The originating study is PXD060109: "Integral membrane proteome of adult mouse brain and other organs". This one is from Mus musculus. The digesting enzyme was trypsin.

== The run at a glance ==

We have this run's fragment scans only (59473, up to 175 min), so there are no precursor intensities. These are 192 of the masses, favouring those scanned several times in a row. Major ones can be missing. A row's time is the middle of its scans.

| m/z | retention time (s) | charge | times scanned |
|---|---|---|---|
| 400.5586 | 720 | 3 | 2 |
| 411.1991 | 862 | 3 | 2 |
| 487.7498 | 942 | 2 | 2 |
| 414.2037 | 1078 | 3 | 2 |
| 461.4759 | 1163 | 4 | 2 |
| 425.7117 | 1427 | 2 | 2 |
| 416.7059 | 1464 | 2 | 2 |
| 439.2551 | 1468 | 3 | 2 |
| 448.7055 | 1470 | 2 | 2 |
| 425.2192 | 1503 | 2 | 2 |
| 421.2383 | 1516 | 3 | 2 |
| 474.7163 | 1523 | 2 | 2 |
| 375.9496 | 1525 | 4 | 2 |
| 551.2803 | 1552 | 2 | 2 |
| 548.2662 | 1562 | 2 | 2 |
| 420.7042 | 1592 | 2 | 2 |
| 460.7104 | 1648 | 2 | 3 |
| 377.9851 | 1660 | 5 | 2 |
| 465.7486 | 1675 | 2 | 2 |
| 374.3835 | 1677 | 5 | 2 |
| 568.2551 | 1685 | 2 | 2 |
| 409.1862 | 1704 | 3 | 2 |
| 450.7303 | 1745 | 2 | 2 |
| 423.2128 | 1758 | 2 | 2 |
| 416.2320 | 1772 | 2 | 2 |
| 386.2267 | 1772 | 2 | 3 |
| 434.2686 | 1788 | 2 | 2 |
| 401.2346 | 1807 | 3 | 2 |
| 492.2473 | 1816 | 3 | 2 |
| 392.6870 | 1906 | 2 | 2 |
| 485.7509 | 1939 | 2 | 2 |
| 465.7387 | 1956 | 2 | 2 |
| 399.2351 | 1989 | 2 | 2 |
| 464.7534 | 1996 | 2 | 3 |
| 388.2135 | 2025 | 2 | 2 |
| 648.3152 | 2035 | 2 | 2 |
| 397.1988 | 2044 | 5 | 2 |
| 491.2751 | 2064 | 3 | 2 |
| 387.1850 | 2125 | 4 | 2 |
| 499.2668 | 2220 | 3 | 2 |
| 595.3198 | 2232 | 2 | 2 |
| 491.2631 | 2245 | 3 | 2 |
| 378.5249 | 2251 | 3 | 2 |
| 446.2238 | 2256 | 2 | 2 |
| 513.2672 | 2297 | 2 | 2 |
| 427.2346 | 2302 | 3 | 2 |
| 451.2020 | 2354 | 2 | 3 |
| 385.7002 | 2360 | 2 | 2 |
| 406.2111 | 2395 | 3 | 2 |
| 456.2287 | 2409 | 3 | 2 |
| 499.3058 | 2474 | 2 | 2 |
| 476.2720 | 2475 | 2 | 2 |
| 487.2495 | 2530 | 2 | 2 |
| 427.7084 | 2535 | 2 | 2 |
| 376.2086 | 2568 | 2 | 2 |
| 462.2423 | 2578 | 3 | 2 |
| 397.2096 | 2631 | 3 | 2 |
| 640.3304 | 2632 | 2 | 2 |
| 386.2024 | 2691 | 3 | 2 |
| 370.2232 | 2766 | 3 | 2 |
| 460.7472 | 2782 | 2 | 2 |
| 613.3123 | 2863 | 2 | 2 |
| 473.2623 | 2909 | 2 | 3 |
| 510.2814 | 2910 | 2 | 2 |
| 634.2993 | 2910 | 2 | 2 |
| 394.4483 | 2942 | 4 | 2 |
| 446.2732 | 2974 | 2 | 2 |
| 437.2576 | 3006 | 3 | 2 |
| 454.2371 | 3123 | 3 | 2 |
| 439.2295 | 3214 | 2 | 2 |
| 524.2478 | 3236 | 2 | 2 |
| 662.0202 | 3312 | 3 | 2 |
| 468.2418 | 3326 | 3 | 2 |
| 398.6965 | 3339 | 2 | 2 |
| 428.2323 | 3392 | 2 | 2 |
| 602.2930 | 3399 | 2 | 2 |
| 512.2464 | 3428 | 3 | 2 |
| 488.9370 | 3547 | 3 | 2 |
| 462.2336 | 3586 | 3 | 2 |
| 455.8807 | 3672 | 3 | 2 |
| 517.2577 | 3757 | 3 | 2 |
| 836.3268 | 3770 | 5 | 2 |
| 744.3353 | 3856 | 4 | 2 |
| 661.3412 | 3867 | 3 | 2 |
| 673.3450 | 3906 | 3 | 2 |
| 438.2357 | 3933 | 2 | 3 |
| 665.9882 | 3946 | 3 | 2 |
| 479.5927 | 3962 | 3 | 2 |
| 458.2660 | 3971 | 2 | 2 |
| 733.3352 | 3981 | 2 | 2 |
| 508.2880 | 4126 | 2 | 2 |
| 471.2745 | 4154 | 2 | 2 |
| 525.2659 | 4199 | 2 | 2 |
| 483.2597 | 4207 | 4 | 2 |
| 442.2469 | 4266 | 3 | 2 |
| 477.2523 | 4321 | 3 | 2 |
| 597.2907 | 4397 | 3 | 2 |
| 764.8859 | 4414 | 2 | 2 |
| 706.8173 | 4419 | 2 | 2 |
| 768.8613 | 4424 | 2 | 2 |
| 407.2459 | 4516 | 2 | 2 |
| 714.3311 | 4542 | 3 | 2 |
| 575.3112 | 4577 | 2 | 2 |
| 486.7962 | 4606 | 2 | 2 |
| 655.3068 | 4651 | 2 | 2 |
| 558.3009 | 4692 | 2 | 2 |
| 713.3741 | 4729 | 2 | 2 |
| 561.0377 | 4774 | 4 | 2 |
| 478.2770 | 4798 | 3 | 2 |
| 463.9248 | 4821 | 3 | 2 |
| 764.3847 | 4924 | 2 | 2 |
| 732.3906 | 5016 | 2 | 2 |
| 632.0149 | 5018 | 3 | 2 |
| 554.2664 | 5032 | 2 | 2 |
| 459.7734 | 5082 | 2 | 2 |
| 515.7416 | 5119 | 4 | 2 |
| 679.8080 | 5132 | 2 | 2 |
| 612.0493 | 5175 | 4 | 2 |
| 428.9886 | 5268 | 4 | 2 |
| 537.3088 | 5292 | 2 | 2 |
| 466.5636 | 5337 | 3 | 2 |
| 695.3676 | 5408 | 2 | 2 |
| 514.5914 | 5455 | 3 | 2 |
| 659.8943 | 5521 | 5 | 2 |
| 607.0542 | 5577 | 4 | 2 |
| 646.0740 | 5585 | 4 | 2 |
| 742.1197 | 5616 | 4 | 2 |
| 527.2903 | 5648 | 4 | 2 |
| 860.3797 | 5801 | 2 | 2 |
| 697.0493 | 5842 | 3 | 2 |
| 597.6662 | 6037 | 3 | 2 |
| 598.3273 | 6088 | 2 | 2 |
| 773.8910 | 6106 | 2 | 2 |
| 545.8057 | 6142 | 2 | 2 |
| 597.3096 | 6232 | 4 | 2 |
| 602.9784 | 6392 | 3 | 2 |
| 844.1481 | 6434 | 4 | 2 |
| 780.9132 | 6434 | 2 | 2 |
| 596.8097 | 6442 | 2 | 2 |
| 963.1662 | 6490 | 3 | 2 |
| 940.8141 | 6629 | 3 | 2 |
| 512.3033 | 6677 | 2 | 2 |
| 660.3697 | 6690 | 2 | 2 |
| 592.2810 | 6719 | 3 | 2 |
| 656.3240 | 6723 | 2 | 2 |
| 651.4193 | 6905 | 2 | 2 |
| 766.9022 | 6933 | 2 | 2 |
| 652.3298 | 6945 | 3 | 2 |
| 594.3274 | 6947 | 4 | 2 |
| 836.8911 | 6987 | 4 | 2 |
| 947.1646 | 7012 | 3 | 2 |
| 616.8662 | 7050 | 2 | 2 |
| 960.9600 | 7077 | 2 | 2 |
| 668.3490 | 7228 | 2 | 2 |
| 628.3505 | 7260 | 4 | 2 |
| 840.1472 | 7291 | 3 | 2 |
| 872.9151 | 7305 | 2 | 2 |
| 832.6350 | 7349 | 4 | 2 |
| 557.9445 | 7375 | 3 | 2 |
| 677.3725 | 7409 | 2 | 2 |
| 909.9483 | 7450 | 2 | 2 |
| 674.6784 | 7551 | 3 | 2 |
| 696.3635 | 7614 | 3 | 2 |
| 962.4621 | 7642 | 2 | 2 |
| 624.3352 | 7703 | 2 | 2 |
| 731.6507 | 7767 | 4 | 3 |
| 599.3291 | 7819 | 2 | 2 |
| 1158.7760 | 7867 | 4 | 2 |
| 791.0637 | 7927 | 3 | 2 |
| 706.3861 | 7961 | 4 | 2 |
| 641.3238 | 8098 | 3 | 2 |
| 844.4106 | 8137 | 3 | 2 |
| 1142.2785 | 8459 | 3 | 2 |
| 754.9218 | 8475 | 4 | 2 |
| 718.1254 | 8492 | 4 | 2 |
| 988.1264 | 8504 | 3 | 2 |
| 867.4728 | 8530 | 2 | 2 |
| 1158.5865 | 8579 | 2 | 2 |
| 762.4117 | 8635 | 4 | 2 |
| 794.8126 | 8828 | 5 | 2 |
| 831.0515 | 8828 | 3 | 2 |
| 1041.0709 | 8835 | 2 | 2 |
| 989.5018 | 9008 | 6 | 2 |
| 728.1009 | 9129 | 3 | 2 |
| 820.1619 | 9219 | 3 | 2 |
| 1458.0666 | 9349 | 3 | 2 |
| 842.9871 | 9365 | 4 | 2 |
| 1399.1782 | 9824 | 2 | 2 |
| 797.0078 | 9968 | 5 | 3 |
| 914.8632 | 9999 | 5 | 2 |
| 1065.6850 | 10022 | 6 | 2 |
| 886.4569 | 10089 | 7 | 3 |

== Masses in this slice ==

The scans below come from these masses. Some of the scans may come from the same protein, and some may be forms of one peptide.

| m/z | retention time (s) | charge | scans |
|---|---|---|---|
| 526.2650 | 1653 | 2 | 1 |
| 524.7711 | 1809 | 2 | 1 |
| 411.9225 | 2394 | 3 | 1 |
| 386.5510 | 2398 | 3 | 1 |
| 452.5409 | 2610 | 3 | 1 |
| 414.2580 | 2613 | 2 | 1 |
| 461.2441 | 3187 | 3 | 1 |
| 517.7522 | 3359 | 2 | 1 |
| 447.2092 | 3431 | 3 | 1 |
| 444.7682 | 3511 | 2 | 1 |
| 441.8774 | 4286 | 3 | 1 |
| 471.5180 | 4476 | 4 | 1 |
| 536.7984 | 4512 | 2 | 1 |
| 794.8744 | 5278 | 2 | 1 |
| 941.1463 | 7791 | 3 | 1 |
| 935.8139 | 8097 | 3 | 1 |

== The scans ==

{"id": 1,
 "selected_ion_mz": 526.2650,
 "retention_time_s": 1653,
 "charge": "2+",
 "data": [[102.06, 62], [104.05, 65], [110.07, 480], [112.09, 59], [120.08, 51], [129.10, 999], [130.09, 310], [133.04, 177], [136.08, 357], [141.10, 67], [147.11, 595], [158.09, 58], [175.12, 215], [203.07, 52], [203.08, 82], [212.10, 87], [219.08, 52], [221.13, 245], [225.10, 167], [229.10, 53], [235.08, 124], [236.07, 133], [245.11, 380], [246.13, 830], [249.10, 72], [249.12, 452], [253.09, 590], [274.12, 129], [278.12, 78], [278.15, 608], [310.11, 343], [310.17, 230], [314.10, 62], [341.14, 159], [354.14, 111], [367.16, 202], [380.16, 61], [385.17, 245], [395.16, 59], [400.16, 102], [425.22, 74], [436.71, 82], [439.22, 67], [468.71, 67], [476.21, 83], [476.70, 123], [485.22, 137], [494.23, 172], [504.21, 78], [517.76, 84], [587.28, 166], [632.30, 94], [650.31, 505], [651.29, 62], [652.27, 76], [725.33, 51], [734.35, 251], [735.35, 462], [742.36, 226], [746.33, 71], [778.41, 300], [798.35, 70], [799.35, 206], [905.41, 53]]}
Ion assignments: 102.06 [imm(E)], 129.10 [y1-H2O], 130.09 [y1-NH3], 133.04 [a1], 136.08 [imm(Y)], 147.11 [y1], 246.13 [a2], 274.12 [b2], 310.17 [y2], 341.14 [internal PNE], 439.22 [y3], 504.21 [internal PNEY], 517.76 [precursor-NH3(2+)], 632.30 [y5-H2O], 650.31 [y5], 725.33 [b6-NH3], 742.36 [b6], 778.41 [y6], 905.41 [b7]
Candidates, best first:
* C(+57.02)IKPNEYK: 99%
Source protein: Unconventional myosin-VIIb (Myo7b, Q99MZ6)

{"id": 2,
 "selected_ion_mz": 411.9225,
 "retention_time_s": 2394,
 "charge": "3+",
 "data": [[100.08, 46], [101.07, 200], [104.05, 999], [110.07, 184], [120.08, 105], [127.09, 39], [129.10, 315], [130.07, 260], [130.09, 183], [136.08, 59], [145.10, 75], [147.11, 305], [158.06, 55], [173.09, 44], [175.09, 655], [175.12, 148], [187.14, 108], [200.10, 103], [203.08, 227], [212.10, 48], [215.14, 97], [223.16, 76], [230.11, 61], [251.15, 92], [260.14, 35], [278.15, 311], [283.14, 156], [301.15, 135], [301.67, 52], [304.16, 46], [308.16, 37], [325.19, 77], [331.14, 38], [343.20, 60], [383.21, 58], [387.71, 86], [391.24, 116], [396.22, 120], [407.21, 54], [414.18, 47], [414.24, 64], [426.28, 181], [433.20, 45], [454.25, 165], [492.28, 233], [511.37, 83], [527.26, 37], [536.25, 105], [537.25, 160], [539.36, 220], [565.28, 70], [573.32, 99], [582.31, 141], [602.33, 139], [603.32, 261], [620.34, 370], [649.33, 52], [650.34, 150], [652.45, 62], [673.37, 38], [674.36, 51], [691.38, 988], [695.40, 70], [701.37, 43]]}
Ion assignments: 101.07 [imm(Q)], 110.07 [imm(H)], 175.12 [y1], 383.21 [y3], 426.28 [b4], 454.25 [y4], 511.37 [a5], 539.36 [b5], 565.28 [y5-NH3], 582.31 [y5], 652.45 [b6], 695.40 [y6]
Candidates, best first:
* RAVVIIQAHAR: 99%
Source protein: Unconventional myosin-VIIb (Myo7b, Q99MZ6)
Apparently also in the isolation window: MAQTIMK (2+, m/z 411.71): 147.11 [y1], 203.08 [b2], 278.15 [y2], 331.14 [b3], 391.24 [y3], 492.28 [y4], 620.34 [y5], 691.38 [y6]

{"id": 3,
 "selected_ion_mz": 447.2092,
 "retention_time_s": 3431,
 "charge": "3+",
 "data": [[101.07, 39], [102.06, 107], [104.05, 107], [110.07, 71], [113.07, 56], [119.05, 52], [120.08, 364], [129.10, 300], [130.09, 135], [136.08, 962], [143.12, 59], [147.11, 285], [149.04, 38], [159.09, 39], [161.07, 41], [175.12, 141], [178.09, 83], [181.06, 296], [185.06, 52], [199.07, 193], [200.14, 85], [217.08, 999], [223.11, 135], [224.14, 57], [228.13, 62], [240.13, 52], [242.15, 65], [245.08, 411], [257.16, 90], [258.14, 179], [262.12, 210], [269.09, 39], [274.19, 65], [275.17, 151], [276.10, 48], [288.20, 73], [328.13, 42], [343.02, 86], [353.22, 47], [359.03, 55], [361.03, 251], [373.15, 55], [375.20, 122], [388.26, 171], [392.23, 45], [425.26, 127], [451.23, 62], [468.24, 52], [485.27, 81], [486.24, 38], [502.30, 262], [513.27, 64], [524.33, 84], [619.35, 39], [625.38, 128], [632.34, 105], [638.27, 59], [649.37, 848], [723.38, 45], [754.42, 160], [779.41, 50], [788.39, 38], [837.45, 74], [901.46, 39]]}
Ion assignments: 102.06 [imm(E)], 104.05 [imm(M)], 110.07 [imm(H)], 136.08 [imm(Y)], 175.12 [y1], 223.11 [a2], 276.10 [internal SGM], 288.20 [y2], 425.26 [y3], 451.23 [y7(2+)], 524.33 [y4], 625.38 [y5], 754.42 [y6], 837.45 [y7-CH4SO], 901.46 [y7]
Candidates, best first:
* YSGMM(+15.99)ETVHIR: 98%
Source protein: Unconventional myosin-VIIb (Myo7b, Q99MZ6)

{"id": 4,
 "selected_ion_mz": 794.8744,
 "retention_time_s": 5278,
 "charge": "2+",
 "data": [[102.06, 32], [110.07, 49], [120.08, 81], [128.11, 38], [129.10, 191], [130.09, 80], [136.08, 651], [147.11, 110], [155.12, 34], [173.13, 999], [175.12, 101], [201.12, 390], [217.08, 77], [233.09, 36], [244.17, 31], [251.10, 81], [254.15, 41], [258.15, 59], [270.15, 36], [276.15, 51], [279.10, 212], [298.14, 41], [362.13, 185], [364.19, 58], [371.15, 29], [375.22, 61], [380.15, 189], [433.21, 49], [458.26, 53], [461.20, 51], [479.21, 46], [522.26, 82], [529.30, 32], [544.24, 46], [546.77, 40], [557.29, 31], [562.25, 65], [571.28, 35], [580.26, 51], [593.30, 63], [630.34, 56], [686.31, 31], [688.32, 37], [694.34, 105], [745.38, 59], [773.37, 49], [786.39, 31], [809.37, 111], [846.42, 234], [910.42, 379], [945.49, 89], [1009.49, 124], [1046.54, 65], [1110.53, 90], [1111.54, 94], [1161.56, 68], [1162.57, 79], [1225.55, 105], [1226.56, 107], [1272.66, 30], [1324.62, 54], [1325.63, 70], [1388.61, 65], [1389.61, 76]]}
Ion assignments: 102.06 [imm(E)], 129.10 [y1-H2O], 130.09 [y1-NH3], 136.08 [imm(Y)], 147.11 [y1], 173.13 [a2], 201.12 [b2], 217.08 [internal DT], 251.10 [internal YD-CO], 258.15 [y2-H2O], 276.15 [y2], 279.10 [internal YD], 362.13 [internal YDT-H2O], 364.19 [b3], 375.22 [y3], 380.15 [internal YDT], 458.26 [y4-CH4SO], 461.20 [b4-H2O], 479.21 [b4], 522.26 [y4], 529.30 [y5-CH4SO], 546.77 [y10-H2O(2+)], 562.25 [b5-H2O], 580.26 [b5], 593.30 [y5], 630.34 [y6-CH4SO], 686.31 [y12-NH3(2+)], 694.34 [y6], 745.38 [y7-CH4SO], 809.37 [y7], 846.42 [y8-CH4SO], 910.42 [y8], 945.49 [y9-CH4SO], 1009.49 [y9], 1046.54 [y10-CH4SO], 1110.53 [y10], 1111.54 [y10 isotope], 1161.56 [y11-CH4SO], 1162.57 [y11-CH4SO isotope], 1225.55 [y11], 1226.56 [y11 isotope], 1324.62 [y12-CH4SO], 1325.63 [y12-CH4SO isotope], 1388.61 [y12], 1389.61 [y12 isotope]
Candidates, best first:
* SIYDTVTDTAM(+15.99)VEK: 99%
Source protein: Unconventional myosin-VIIb (Myo7b, Q99MZ6)

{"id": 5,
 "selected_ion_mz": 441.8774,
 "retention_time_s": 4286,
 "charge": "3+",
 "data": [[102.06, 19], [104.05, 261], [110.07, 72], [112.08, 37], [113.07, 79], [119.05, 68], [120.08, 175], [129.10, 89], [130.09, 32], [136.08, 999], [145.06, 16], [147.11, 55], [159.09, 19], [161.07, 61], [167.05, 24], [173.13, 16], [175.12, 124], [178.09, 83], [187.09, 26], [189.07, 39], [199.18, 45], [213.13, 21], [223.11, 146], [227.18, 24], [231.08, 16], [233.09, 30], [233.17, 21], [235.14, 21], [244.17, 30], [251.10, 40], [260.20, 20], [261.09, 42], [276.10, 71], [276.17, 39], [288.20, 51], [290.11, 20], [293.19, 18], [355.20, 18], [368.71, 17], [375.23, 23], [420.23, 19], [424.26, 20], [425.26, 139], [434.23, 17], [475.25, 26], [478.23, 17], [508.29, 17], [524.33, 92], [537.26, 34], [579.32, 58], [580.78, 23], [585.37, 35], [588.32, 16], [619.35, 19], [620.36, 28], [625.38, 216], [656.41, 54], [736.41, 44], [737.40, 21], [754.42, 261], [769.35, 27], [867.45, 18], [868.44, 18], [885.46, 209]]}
Against scan 3, this peptide measures about 16.00 Da lighter. The peaks in common include that scan's y1, y2, y3, y4, y5 and y6. Shifted by that mass: scan 3's y7 to 885.46.
Ion assignments: 102.06 [imm(E)], 104.05 [imm(M)], 110.07 [imm(H)], 136.08 [imm(Y)], 145.06 [internal SG], 161.07 [internal GM-CO], 175.12 [y1], 189.07 [internal GM], 213.13 [y3(2+)], 223.11 [a2], 233.09 [b2-H2O], 251.10 [b2], 261.09 [internal ME], 276.10 [internal SGM], 288.20 [y2], 290.11 [b3-H2O], 368.71 [y6-H2O(2+)], 425.26 [y3], 434.23 [y7-H2O(2+)], 524.33 [y4], 537.26 [y9(2+)], 580.78 [y10(2+)], 625.38 [y5], 736.41 [y6-H2O], 737.40 [y6-NH3], 754.42 [y6], 867.45 [y7-H2O], 868.44 [y7-NH3], 885.46 [y7]
Candidates, best first:
* YSGMMETVHIR: 99%
Source protein: Unconventional myosin-VIIb (Myo7b, Q99MZ6)

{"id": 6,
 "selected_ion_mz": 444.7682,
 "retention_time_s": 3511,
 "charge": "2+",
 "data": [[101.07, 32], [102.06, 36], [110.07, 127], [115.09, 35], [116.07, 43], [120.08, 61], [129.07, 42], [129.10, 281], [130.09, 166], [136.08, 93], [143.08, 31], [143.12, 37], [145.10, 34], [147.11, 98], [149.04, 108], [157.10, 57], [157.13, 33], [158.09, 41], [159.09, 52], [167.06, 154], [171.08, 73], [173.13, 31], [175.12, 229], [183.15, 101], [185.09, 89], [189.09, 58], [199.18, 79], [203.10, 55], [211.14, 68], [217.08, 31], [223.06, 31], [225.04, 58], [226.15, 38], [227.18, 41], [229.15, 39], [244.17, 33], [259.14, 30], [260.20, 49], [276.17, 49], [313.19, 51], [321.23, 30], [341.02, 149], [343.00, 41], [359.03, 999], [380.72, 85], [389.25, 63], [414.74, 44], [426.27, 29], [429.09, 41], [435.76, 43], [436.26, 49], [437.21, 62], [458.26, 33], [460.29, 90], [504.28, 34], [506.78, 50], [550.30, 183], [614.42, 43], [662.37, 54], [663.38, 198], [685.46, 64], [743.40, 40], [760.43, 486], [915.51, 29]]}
Ion assignments: 120.08 [imm(F)], 158.09 [y1-NH3], 175.12 [y1], 226.15 [b2], 321.23 [b3-H2O], 380.72 [y6(2+)], 435.76 [precursor-H2O(2+)], 436.26 [precursor-NH3(2+)], 437.21 [y3], 550.30 [y4], 663.38 [y5], 743.40 [y6-NH3], 760.43 [y6]
Candidates, best first:
* KPLLFDR: 98%
Source protein: Unconventional myosin-VIIb (Myo7b, Q99MZ6)

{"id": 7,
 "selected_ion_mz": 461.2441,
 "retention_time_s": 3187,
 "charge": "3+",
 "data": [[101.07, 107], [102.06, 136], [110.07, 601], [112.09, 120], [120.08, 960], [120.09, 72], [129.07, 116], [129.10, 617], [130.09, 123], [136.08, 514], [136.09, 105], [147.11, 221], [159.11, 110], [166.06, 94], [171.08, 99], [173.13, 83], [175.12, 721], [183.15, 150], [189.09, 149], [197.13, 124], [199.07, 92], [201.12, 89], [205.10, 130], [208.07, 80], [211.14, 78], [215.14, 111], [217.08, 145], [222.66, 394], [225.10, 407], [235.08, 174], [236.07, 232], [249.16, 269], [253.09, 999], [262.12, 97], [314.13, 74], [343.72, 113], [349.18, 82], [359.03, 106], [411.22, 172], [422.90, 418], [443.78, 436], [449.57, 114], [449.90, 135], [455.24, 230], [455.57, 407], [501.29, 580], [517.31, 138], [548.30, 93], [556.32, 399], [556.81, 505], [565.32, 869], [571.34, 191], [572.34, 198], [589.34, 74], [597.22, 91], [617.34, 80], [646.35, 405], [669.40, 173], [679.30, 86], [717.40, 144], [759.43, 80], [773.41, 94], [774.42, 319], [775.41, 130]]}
Ion assignments: 101.07 [imm(Q)], 102.06 [imm(E)], 110.07 [imm(H)], 112.09 [imm(R-NH3)], 173.13 [internal TV-CO], 175.12 [y1], 189.09 [internal DT-CO], 199.07 [internal DT-H2O], 201.12 [internal TV], 217.08 [internal DT], 222.66 [y3(2+)], 225.10 [a2], 235.08 [b2-H2O], 253.09 [b2], 343.72 [y5(2+)], 422.90 [y10(3+)], 443.78 [y7(2+)], 455.24 [precursor-H2O(3+)], 501.29 [y8(2+)], 556.32 [y4-NH3], 556.81 [y9-NH3(2+)], 565.32 [y9(2+)], 597.22 [b5], 669.40 [y5-NH3]
Candidates, best first:
* DHQDTVLEIRR: 99%
Source protein: Unconventional myosin-VIIb (Myo7b, Q99MZ6)

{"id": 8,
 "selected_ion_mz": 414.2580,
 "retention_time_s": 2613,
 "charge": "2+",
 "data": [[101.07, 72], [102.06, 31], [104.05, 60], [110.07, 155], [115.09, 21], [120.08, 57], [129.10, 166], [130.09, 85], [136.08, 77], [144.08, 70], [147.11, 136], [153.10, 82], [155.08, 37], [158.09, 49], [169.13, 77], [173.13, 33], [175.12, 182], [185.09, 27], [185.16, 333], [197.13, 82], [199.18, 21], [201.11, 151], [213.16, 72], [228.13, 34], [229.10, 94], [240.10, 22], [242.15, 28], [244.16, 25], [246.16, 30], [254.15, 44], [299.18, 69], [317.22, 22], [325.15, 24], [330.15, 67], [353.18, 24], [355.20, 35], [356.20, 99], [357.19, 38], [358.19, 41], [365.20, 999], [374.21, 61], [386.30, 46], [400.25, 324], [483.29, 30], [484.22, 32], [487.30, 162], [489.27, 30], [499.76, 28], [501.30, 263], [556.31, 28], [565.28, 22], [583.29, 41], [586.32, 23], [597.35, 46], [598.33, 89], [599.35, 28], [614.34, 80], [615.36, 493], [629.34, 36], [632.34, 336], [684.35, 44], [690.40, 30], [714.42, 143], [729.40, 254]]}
Ion assignments: 101.07 [imm(Q)], 158.09 [y1-NH3], 175.12 [y1], 185.16 [a2], 213.16 [b2], 246.16 [y2], 357.19 [y3-NH3], 374.21 [y3], 487.30 [y4], 598.33 [y5-NH3], 615.36 [y5], 714.42 [y6]
Candidates, best first:
* IVQLQAR: 99%
Source protein: Unconventional myosin-VIIb (Myo7b, Q99MZ6)

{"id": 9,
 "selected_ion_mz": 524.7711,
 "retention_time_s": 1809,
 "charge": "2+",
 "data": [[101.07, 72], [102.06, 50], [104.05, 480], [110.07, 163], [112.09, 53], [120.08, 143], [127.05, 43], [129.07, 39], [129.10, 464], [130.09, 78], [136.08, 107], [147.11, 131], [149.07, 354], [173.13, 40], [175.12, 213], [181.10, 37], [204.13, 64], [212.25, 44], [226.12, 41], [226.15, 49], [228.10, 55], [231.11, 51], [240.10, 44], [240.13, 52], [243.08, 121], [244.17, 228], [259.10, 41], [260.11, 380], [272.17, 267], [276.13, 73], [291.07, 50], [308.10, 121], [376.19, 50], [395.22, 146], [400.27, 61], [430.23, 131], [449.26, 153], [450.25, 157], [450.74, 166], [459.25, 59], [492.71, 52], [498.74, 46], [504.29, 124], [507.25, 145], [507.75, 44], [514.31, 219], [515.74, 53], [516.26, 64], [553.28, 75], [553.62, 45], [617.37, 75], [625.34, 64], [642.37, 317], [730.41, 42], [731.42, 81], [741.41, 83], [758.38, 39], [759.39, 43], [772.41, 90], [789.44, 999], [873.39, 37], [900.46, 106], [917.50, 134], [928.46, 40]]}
Ion assignments: 101.07 [imm(Q)], 104.05 [imm(M)], 112.09 [imm(R-NH3)], 120.08 [imm(F)], 175.12 [y1], 226.15 [internal KP], 243.08 [b2-NH3], 260.11 [b2], 272.17 [y2], 276.13 [internal QF], 395.22 [y6(2+)], 400.27 [y3], 450.74 [y7-NH3(2+)], 459.25 [y7(2+)], 514.31 [y4], 516.26 [precursor-NH3(2+)], 625.34 [y5-NH3], 642.37 [y5], 772.41 [y6-NH3], 789.44 [y6], 900.46 [y7-NH3], 917.50 [y7]
Candidates, best first:
* MQFQNKPR: 99%
Source protein: Unconventional myosin-VIIb (Myo7b, Q99MZ6)

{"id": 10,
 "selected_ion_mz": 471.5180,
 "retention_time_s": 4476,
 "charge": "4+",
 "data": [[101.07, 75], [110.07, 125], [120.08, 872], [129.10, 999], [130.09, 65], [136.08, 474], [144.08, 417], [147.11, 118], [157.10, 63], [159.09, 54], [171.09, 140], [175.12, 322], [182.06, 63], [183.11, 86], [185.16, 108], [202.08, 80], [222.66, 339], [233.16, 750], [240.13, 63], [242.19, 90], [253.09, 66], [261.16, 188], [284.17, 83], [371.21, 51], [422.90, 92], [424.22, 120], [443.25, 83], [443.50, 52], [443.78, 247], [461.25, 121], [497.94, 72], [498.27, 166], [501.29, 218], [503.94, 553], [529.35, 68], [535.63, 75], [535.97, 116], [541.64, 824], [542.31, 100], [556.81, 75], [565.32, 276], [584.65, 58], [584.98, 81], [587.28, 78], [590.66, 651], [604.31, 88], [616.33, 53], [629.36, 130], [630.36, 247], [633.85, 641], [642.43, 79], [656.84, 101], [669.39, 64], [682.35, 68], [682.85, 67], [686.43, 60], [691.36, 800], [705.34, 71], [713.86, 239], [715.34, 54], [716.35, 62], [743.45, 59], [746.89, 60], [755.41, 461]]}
Compared with scan 7, this peptide measures about 501.33 Da heavier. The peaks in common include that scan's y1, y3(2+), y7(2+), y8(2+), y9(2+) and y10(3+).
Ion assignments: 101.07 [imm(Q)], 110.07 [imm(H)], 120.08 [imm(F)], 175.12 [y1], 222.66 [y3(2+)], 233.16 [a2], 242.19 [internal LK], 253.09 [internal DH], 261.16 [b2], 422.90 [y10(3+)], 443.25 [y14(4+)], 443.50 [y14(4+) isotope], 443.78 [y7(2+)], 461.25 [y11(3+)], 501.29 [y8(2+)], 503.94 [y12(3+)], 541.64 [y13(3+)], 556.81 [y9-NH3(2+)], 565.32 [y9(2+)], 590.66 [y14(3+)], 633.85 [y10(2+)], 682.35 [y11-H2O(2+)], 682.85 [y11-NH3(2+)], 686.43 [y5], 691.36 [y11(2+)], 746.89 [y12-NH3(2+)], 755.41 [y12(2+)]
Candidates, best first:
* IFLKDHQDTVLEIRR: 99%
Source protein: Unconventional myosin-VIIb (Myo7b, Q99MZ6)

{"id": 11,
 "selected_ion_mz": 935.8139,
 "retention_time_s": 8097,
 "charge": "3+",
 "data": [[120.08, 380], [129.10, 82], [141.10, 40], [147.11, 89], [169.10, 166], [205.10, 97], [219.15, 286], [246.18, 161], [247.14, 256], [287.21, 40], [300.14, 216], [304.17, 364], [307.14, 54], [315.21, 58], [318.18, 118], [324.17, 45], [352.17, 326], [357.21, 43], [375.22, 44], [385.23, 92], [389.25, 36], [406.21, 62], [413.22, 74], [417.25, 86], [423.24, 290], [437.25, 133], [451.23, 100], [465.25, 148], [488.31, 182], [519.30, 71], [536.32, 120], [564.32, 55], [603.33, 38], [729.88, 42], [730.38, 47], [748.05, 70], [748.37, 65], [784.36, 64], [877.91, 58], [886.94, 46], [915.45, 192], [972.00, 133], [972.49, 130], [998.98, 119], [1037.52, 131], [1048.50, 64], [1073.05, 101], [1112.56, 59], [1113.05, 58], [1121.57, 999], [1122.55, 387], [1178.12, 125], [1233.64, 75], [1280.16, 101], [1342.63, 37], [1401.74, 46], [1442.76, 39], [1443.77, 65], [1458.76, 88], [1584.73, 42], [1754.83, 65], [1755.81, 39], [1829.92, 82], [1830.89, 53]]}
Ion assignments: 120.08 [imm(F)], 129.10 [y1-H2O], 141.10 [internal PA-CO], 147.11 [y1], 169.10 [internal PA], 205.10 [internal FG], 219.15 [a2], 246.18 [y2], 247.14 [b2], 300.14 [internal PAM], 304.17 [b3], 318.18 [internal GFL], 352.17 [internal FGF], 357.21 [y3-H2O], 375.22 [y3], 413.22 [internal LPAM], 423.24 [a4], 451.23 [b4], 465.25 [internal FGFL], 488.31 [y4], 536.32 [a5], 564.32 [b5], 603.33 [y5], 729.88 [y13(2+)], 730.38 [y13(2+) isotope], 886.94 [y16(2+)], 915.45 [y17(2+)], 972.00 [y18(2+)], 1037.52 [b20(2+)], 1073.05 [y20(2+)], 1112.56 [y21-H2O(2+)], 1113.05 [y21-NH3(2+)], 1121.57 [y21(2+)], 1178.12 [y22(2+)], 1233.64 [y10], 1280.16 [y24(2+)], 1401.74 [y12], 1458.76 [y13], 1829.92 [y17]
Candidates, best first:
* VFGFLPAMIGGQEGPAPTRFEDLEVK: 99%
Source protein: Unconventional myosin-VIIb (Myo7b, Q99MZ6)

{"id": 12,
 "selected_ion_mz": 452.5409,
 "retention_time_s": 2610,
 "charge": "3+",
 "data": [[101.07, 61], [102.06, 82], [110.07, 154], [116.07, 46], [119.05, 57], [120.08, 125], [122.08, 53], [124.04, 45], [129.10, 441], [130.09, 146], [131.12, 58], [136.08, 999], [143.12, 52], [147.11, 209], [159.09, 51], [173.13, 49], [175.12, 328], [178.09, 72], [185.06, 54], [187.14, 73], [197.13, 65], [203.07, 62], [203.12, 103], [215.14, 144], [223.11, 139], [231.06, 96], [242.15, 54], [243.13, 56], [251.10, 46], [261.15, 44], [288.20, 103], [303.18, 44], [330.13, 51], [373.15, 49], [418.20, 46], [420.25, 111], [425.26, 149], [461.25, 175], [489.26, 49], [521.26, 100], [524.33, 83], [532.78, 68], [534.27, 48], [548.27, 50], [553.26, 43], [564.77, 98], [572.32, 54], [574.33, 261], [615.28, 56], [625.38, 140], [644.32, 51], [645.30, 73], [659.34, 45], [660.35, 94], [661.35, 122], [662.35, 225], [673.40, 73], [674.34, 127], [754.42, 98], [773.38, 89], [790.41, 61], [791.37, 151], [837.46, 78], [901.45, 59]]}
Against scan 3, the neutral mass is about 16.00 Da heavier. Recurring here: scan 3's y1, y2, y3, y4, y5, y6 and y7.
Ion assignments: 102.06 [imm(E)], 110.07 [imm(H)], 136.08 [imm(Y)], 175.12 [y1], 223.11 [a2], 251.10 [b2], 288.20 [y2], 425.26 [y3], 521.26 [y9-CH4SO(2+)], 524.33 [y4], 553.26 [y9(2+)], 625.38 [y5], 754.42 [y6], 837.46 [y7-CH4SO], 901.45 [y7]
Candidates, best first:
* YSGM(+15.99)M(+15.99)ETVHIR: 99%
Source protein: Unconventional myosin-VIIb (Myo7b, Q99MZ6)

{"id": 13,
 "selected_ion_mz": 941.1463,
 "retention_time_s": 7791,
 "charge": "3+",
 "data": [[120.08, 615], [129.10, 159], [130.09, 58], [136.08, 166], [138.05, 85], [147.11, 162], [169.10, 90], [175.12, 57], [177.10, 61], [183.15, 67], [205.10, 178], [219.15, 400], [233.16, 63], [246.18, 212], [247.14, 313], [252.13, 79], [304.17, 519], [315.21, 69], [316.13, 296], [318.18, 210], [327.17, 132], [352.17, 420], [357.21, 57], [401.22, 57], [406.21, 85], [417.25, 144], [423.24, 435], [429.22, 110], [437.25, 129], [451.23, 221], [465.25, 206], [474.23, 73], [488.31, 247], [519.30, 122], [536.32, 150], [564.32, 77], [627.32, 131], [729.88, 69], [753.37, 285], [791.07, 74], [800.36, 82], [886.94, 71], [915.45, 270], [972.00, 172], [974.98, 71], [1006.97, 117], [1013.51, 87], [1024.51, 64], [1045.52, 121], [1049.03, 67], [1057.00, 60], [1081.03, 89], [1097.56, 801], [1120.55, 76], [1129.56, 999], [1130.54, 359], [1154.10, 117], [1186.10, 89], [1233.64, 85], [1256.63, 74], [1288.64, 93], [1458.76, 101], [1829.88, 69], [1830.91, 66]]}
Against scan 11, this peptide measures about 16.00 Da heavier. Recurring here: that scan's y2, y4, y10, y13, y13(2+), y16(2+), y17 and y17(2+). Moved by the same mass, divided by the ion's charge: scan 11's b20(2+) to 1045.52, y20(2+) to 1081.03, y21(2+) to 1129.56, y22(2+) to 1186.10.
Ion assignments: 120.08 [imm(F)], 129.10 [y1-H2O], 130.09 [y1-NH3], 147.11 [y1], 169.10 [internal PA], 177.10 [internal FG-CO], 205.10 [internal FG], 219.15 [a2], 246.18 [y2], 247.14 [b2], 304.17 [b3], 316.13 [internal PAM(+15.99)], 318.18 [internal GFL], 352.17 [internal FGF], 357.21 [y3-H2O], 423.24 [a4], 429.22 [internal LPAM(+15.99)], 451.23 [b4], 465.25 [internal FGFL], 488.31 [y4], 536.32 [a5], 564.32 [b5], 729.88 [y13(2+)], 886.94 [y16(2+)], 915.45 [y17(2+)], 972.00 [b19(2+)], 1045.52 [b20(2+)], 1081.03 [y20(2+)], 1097.56 [y21-CH4SO(2+)], 1120.55 [y21-H2O(2+)], 1129.56 [y21(2+)], 1154.10 [y22-CH4SO(2+)], 1186.10 [y22(2+)], 1233.64 [y10], 1288.64 [b24(2+)], 1458.76 [y13], 1829.88 [y17]
Candidates, best first:
* VFGFLPAM(+15.99)IGGQEGPAPTRFEDLEVK: 99%
Source protein: Unconventional myosin-VIIb (Myo7b, Q99MZ6)

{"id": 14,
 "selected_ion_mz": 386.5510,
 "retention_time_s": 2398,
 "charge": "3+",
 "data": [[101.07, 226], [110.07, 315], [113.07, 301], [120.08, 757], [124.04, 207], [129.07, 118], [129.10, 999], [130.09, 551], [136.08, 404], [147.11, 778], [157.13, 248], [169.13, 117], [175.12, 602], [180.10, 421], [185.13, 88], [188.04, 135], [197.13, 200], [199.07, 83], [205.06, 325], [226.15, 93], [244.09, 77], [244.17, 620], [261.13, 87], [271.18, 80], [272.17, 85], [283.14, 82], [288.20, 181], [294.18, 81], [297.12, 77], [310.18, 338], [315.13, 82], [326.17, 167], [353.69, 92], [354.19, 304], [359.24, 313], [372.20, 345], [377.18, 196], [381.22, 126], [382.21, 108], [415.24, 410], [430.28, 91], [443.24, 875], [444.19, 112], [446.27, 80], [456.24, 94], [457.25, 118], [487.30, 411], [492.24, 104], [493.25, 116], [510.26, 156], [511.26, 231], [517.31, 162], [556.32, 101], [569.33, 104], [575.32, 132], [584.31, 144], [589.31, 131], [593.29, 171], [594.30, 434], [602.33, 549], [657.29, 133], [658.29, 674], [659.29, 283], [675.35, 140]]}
Ion assignments: 101.07 [imm(Q)], 175.12 [y1], 244.09 [internal DGA], 271.18 [y2-NH3], 288.20 [y2], 315.13 [internal DGAA], 354.19 [b3-H2O], 359.24 [y3], 372.20 [b3], 415.24 [a4], 430.28 [y4], 443.24 [b4], 487.30 [y5], 556.32 [b5], 584.31 [y6-H2O], 602.33 [y6]
Candidates, best first:
* RSQALDGAAIR: 99%
Source protein: Unconventional myosin-VIIb (Myo7b, Q99MZ6)

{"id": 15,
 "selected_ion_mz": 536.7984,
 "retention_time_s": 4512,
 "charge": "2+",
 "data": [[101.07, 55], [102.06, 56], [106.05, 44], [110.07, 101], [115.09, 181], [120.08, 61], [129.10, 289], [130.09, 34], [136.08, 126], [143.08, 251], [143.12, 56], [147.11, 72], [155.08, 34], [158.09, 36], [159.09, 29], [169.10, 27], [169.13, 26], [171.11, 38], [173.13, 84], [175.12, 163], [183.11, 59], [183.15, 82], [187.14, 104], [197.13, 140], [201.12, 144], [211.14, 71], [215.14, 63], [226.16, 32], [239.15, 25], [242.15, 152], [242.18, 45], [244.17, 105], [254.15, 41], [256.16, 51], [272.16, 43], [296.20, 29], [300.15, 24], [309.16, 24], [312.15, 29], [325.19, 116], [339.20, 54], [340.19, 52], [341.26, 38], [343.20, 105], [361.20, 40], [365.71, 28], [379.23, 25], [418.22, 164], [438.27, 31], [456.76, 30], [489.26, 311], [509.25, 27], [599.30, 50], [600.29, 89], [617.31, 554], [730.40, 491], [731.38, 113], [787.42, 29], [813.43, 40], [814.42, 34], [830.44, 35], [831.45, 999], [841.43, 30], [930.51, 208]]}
Ion assignments: 101.07 [imm(Q)], 115.09 [a2], 143.08 [b2], 143.12 [internal AV-CO], 158.09 [y1-NH3], 159.09 [imm(W)], 171.11 [internal AV], 173.13 [internal VT-CO], 175.12 [y1], 183.11 [internal VT-H2O], 187.14 [internal TL-CO], 197.13 [internal TL-H2O], 201.12 [internal VT], 215.14 [internal TL], 242.15 [b3], 254.15 [internal AVT-H2O], 272.16 [internal AVT], 309.16 [y5(2+)], 325.19 [b4-H2O], 343.20 [b4], 361.20 [y2], 365.71 [y6(2+)], 418.22 [y3], 438.27 [b5-H2O], 456.76 [y8-H2O(2+)], 489.26 [y4], 600.29 [y5-NH3], 617.31 [y5], 730.40 [y6], 813.43 [y7-H2O], 814.42 [y7-NH3], 831.45 [y7], 930.51 [y8]
Candidates, best first:
* AAVTLQAGWR: 99%
Source protein: Unconventional myosin-VIIb (Myo7b, Q99MZ6)

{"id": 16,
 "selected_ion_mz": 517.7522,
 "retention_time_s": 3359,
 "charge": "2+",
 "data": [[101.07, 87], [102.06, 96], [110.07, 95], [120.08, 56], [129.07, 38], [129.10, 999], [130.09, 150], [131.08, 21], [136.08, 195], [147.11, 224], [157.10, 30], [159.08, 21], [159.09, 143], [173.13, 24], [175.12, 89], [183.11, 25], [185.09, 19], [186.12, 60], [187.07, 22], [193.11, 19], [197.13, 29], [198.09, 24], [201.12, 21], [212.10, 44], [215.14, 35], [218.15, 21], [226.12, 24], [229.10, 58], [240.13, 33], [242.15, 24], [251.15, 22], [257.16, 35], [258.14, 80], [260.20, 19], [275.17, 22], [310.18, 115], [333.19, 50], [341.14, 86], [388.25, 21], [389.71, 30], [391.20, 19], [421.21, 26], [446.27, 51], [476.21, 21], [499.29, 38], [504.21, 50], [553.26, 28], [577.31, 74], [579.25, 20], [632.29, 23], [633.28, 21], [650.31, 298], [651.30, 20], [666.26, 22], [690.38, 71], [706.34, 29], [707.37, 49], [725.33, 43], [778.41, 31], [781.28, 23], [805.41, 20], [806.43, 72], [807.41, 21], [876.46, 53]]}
Against scan 1, the neutral mass is about 17.03 Da lighter. Shared peaks include scan 1's y1, y2, y5 and y6. Shifted by that mass: that scan's b6 to 725.33.
Ion assignments: 102.06 [imm(E)], 129.10 [y1-H2O], 130.09 [y1-NH3], 136.08 [imm(Y)], 147.11 [y1], 229.10 [a2], 310.18 [y2], 341.14 [internal PNE], 389.71 [y6(2+)], 421.21 [y3-H2O], 504.21 [internal PNEY], 553.26 [y4], 579.25 [b5-NH3], 633.28 [y5-NH3], 650.31 [y5], 725.33 [b6], 778.41 [y6]
Candidates, best first:
* C(+39.99)IKPNEYK: 75%
* something unlisted: 25%
Source protein: Unconventional myosin-VIIb (Myo7b, Q99MZ6), if the peptide is right

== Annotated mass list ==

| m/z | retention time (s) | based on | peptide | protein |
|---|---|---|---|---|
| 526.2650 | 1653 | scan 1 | C(+57.02)IKPNEYK | Myo7b |
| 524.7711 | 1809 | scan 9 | MQFQNKPR | Myo7b |
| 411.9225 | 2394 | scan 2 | RAVVIIQAHAR | Myo7b |
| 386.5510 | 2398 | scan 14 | RSQALDGAAIR | Myo7b |
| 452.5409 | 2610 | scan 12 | YSGM(+15.99)M(+15.99)ETVHIR | Myo7b |
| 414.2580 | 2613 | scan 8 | IVQLQAR | Myo7b |
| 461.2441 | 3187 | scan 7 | DHQDTVLEIRR | Myo7b |
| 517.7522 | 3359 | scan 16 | C(+39.99)IKPNEYK (uncertain) | Myo7b, if the peptide is right |
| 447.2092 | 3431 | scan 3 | YSGMM(+15.99)ETVHIR | Myo7b |
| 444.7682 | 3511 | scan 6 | KPLLFDR | Myo7b |
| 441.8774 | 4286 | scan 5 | YSGMMETVHIR | Myo7b |
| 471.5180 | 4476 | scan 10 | IFLKDHQDTVLEIRR | Myo7b |
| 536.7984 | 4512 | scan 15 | AAVTLQAGWR | Myo7b |
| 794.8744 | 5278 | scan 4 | SIYDTVTDTAM(+15.99)VEK | Myo7b |
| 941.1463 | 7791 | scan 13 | VFGFLPAM(+15.99)IGGQEGPAPTRFEDLEVK | Myo7b |
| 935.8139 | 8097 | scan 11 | VFGFLPAMIGGQEGPAPTRFEDLEVK | Myo7b |

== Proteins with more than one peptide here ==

- Scans 1, 2, 3, 4, 5, 6, 7, 8, 9, 10, 11, 12, 13, 14 and 15: 12 peptides of Unconventional myosin-VIIb (Myo7b, Q99MZ6). These scans cover residues 654-668, 677-687, 714-721, 745-769, 789-798, 836-842, 857-867 and 904-943 of its 2113 residues. Scan 16 may belong here too.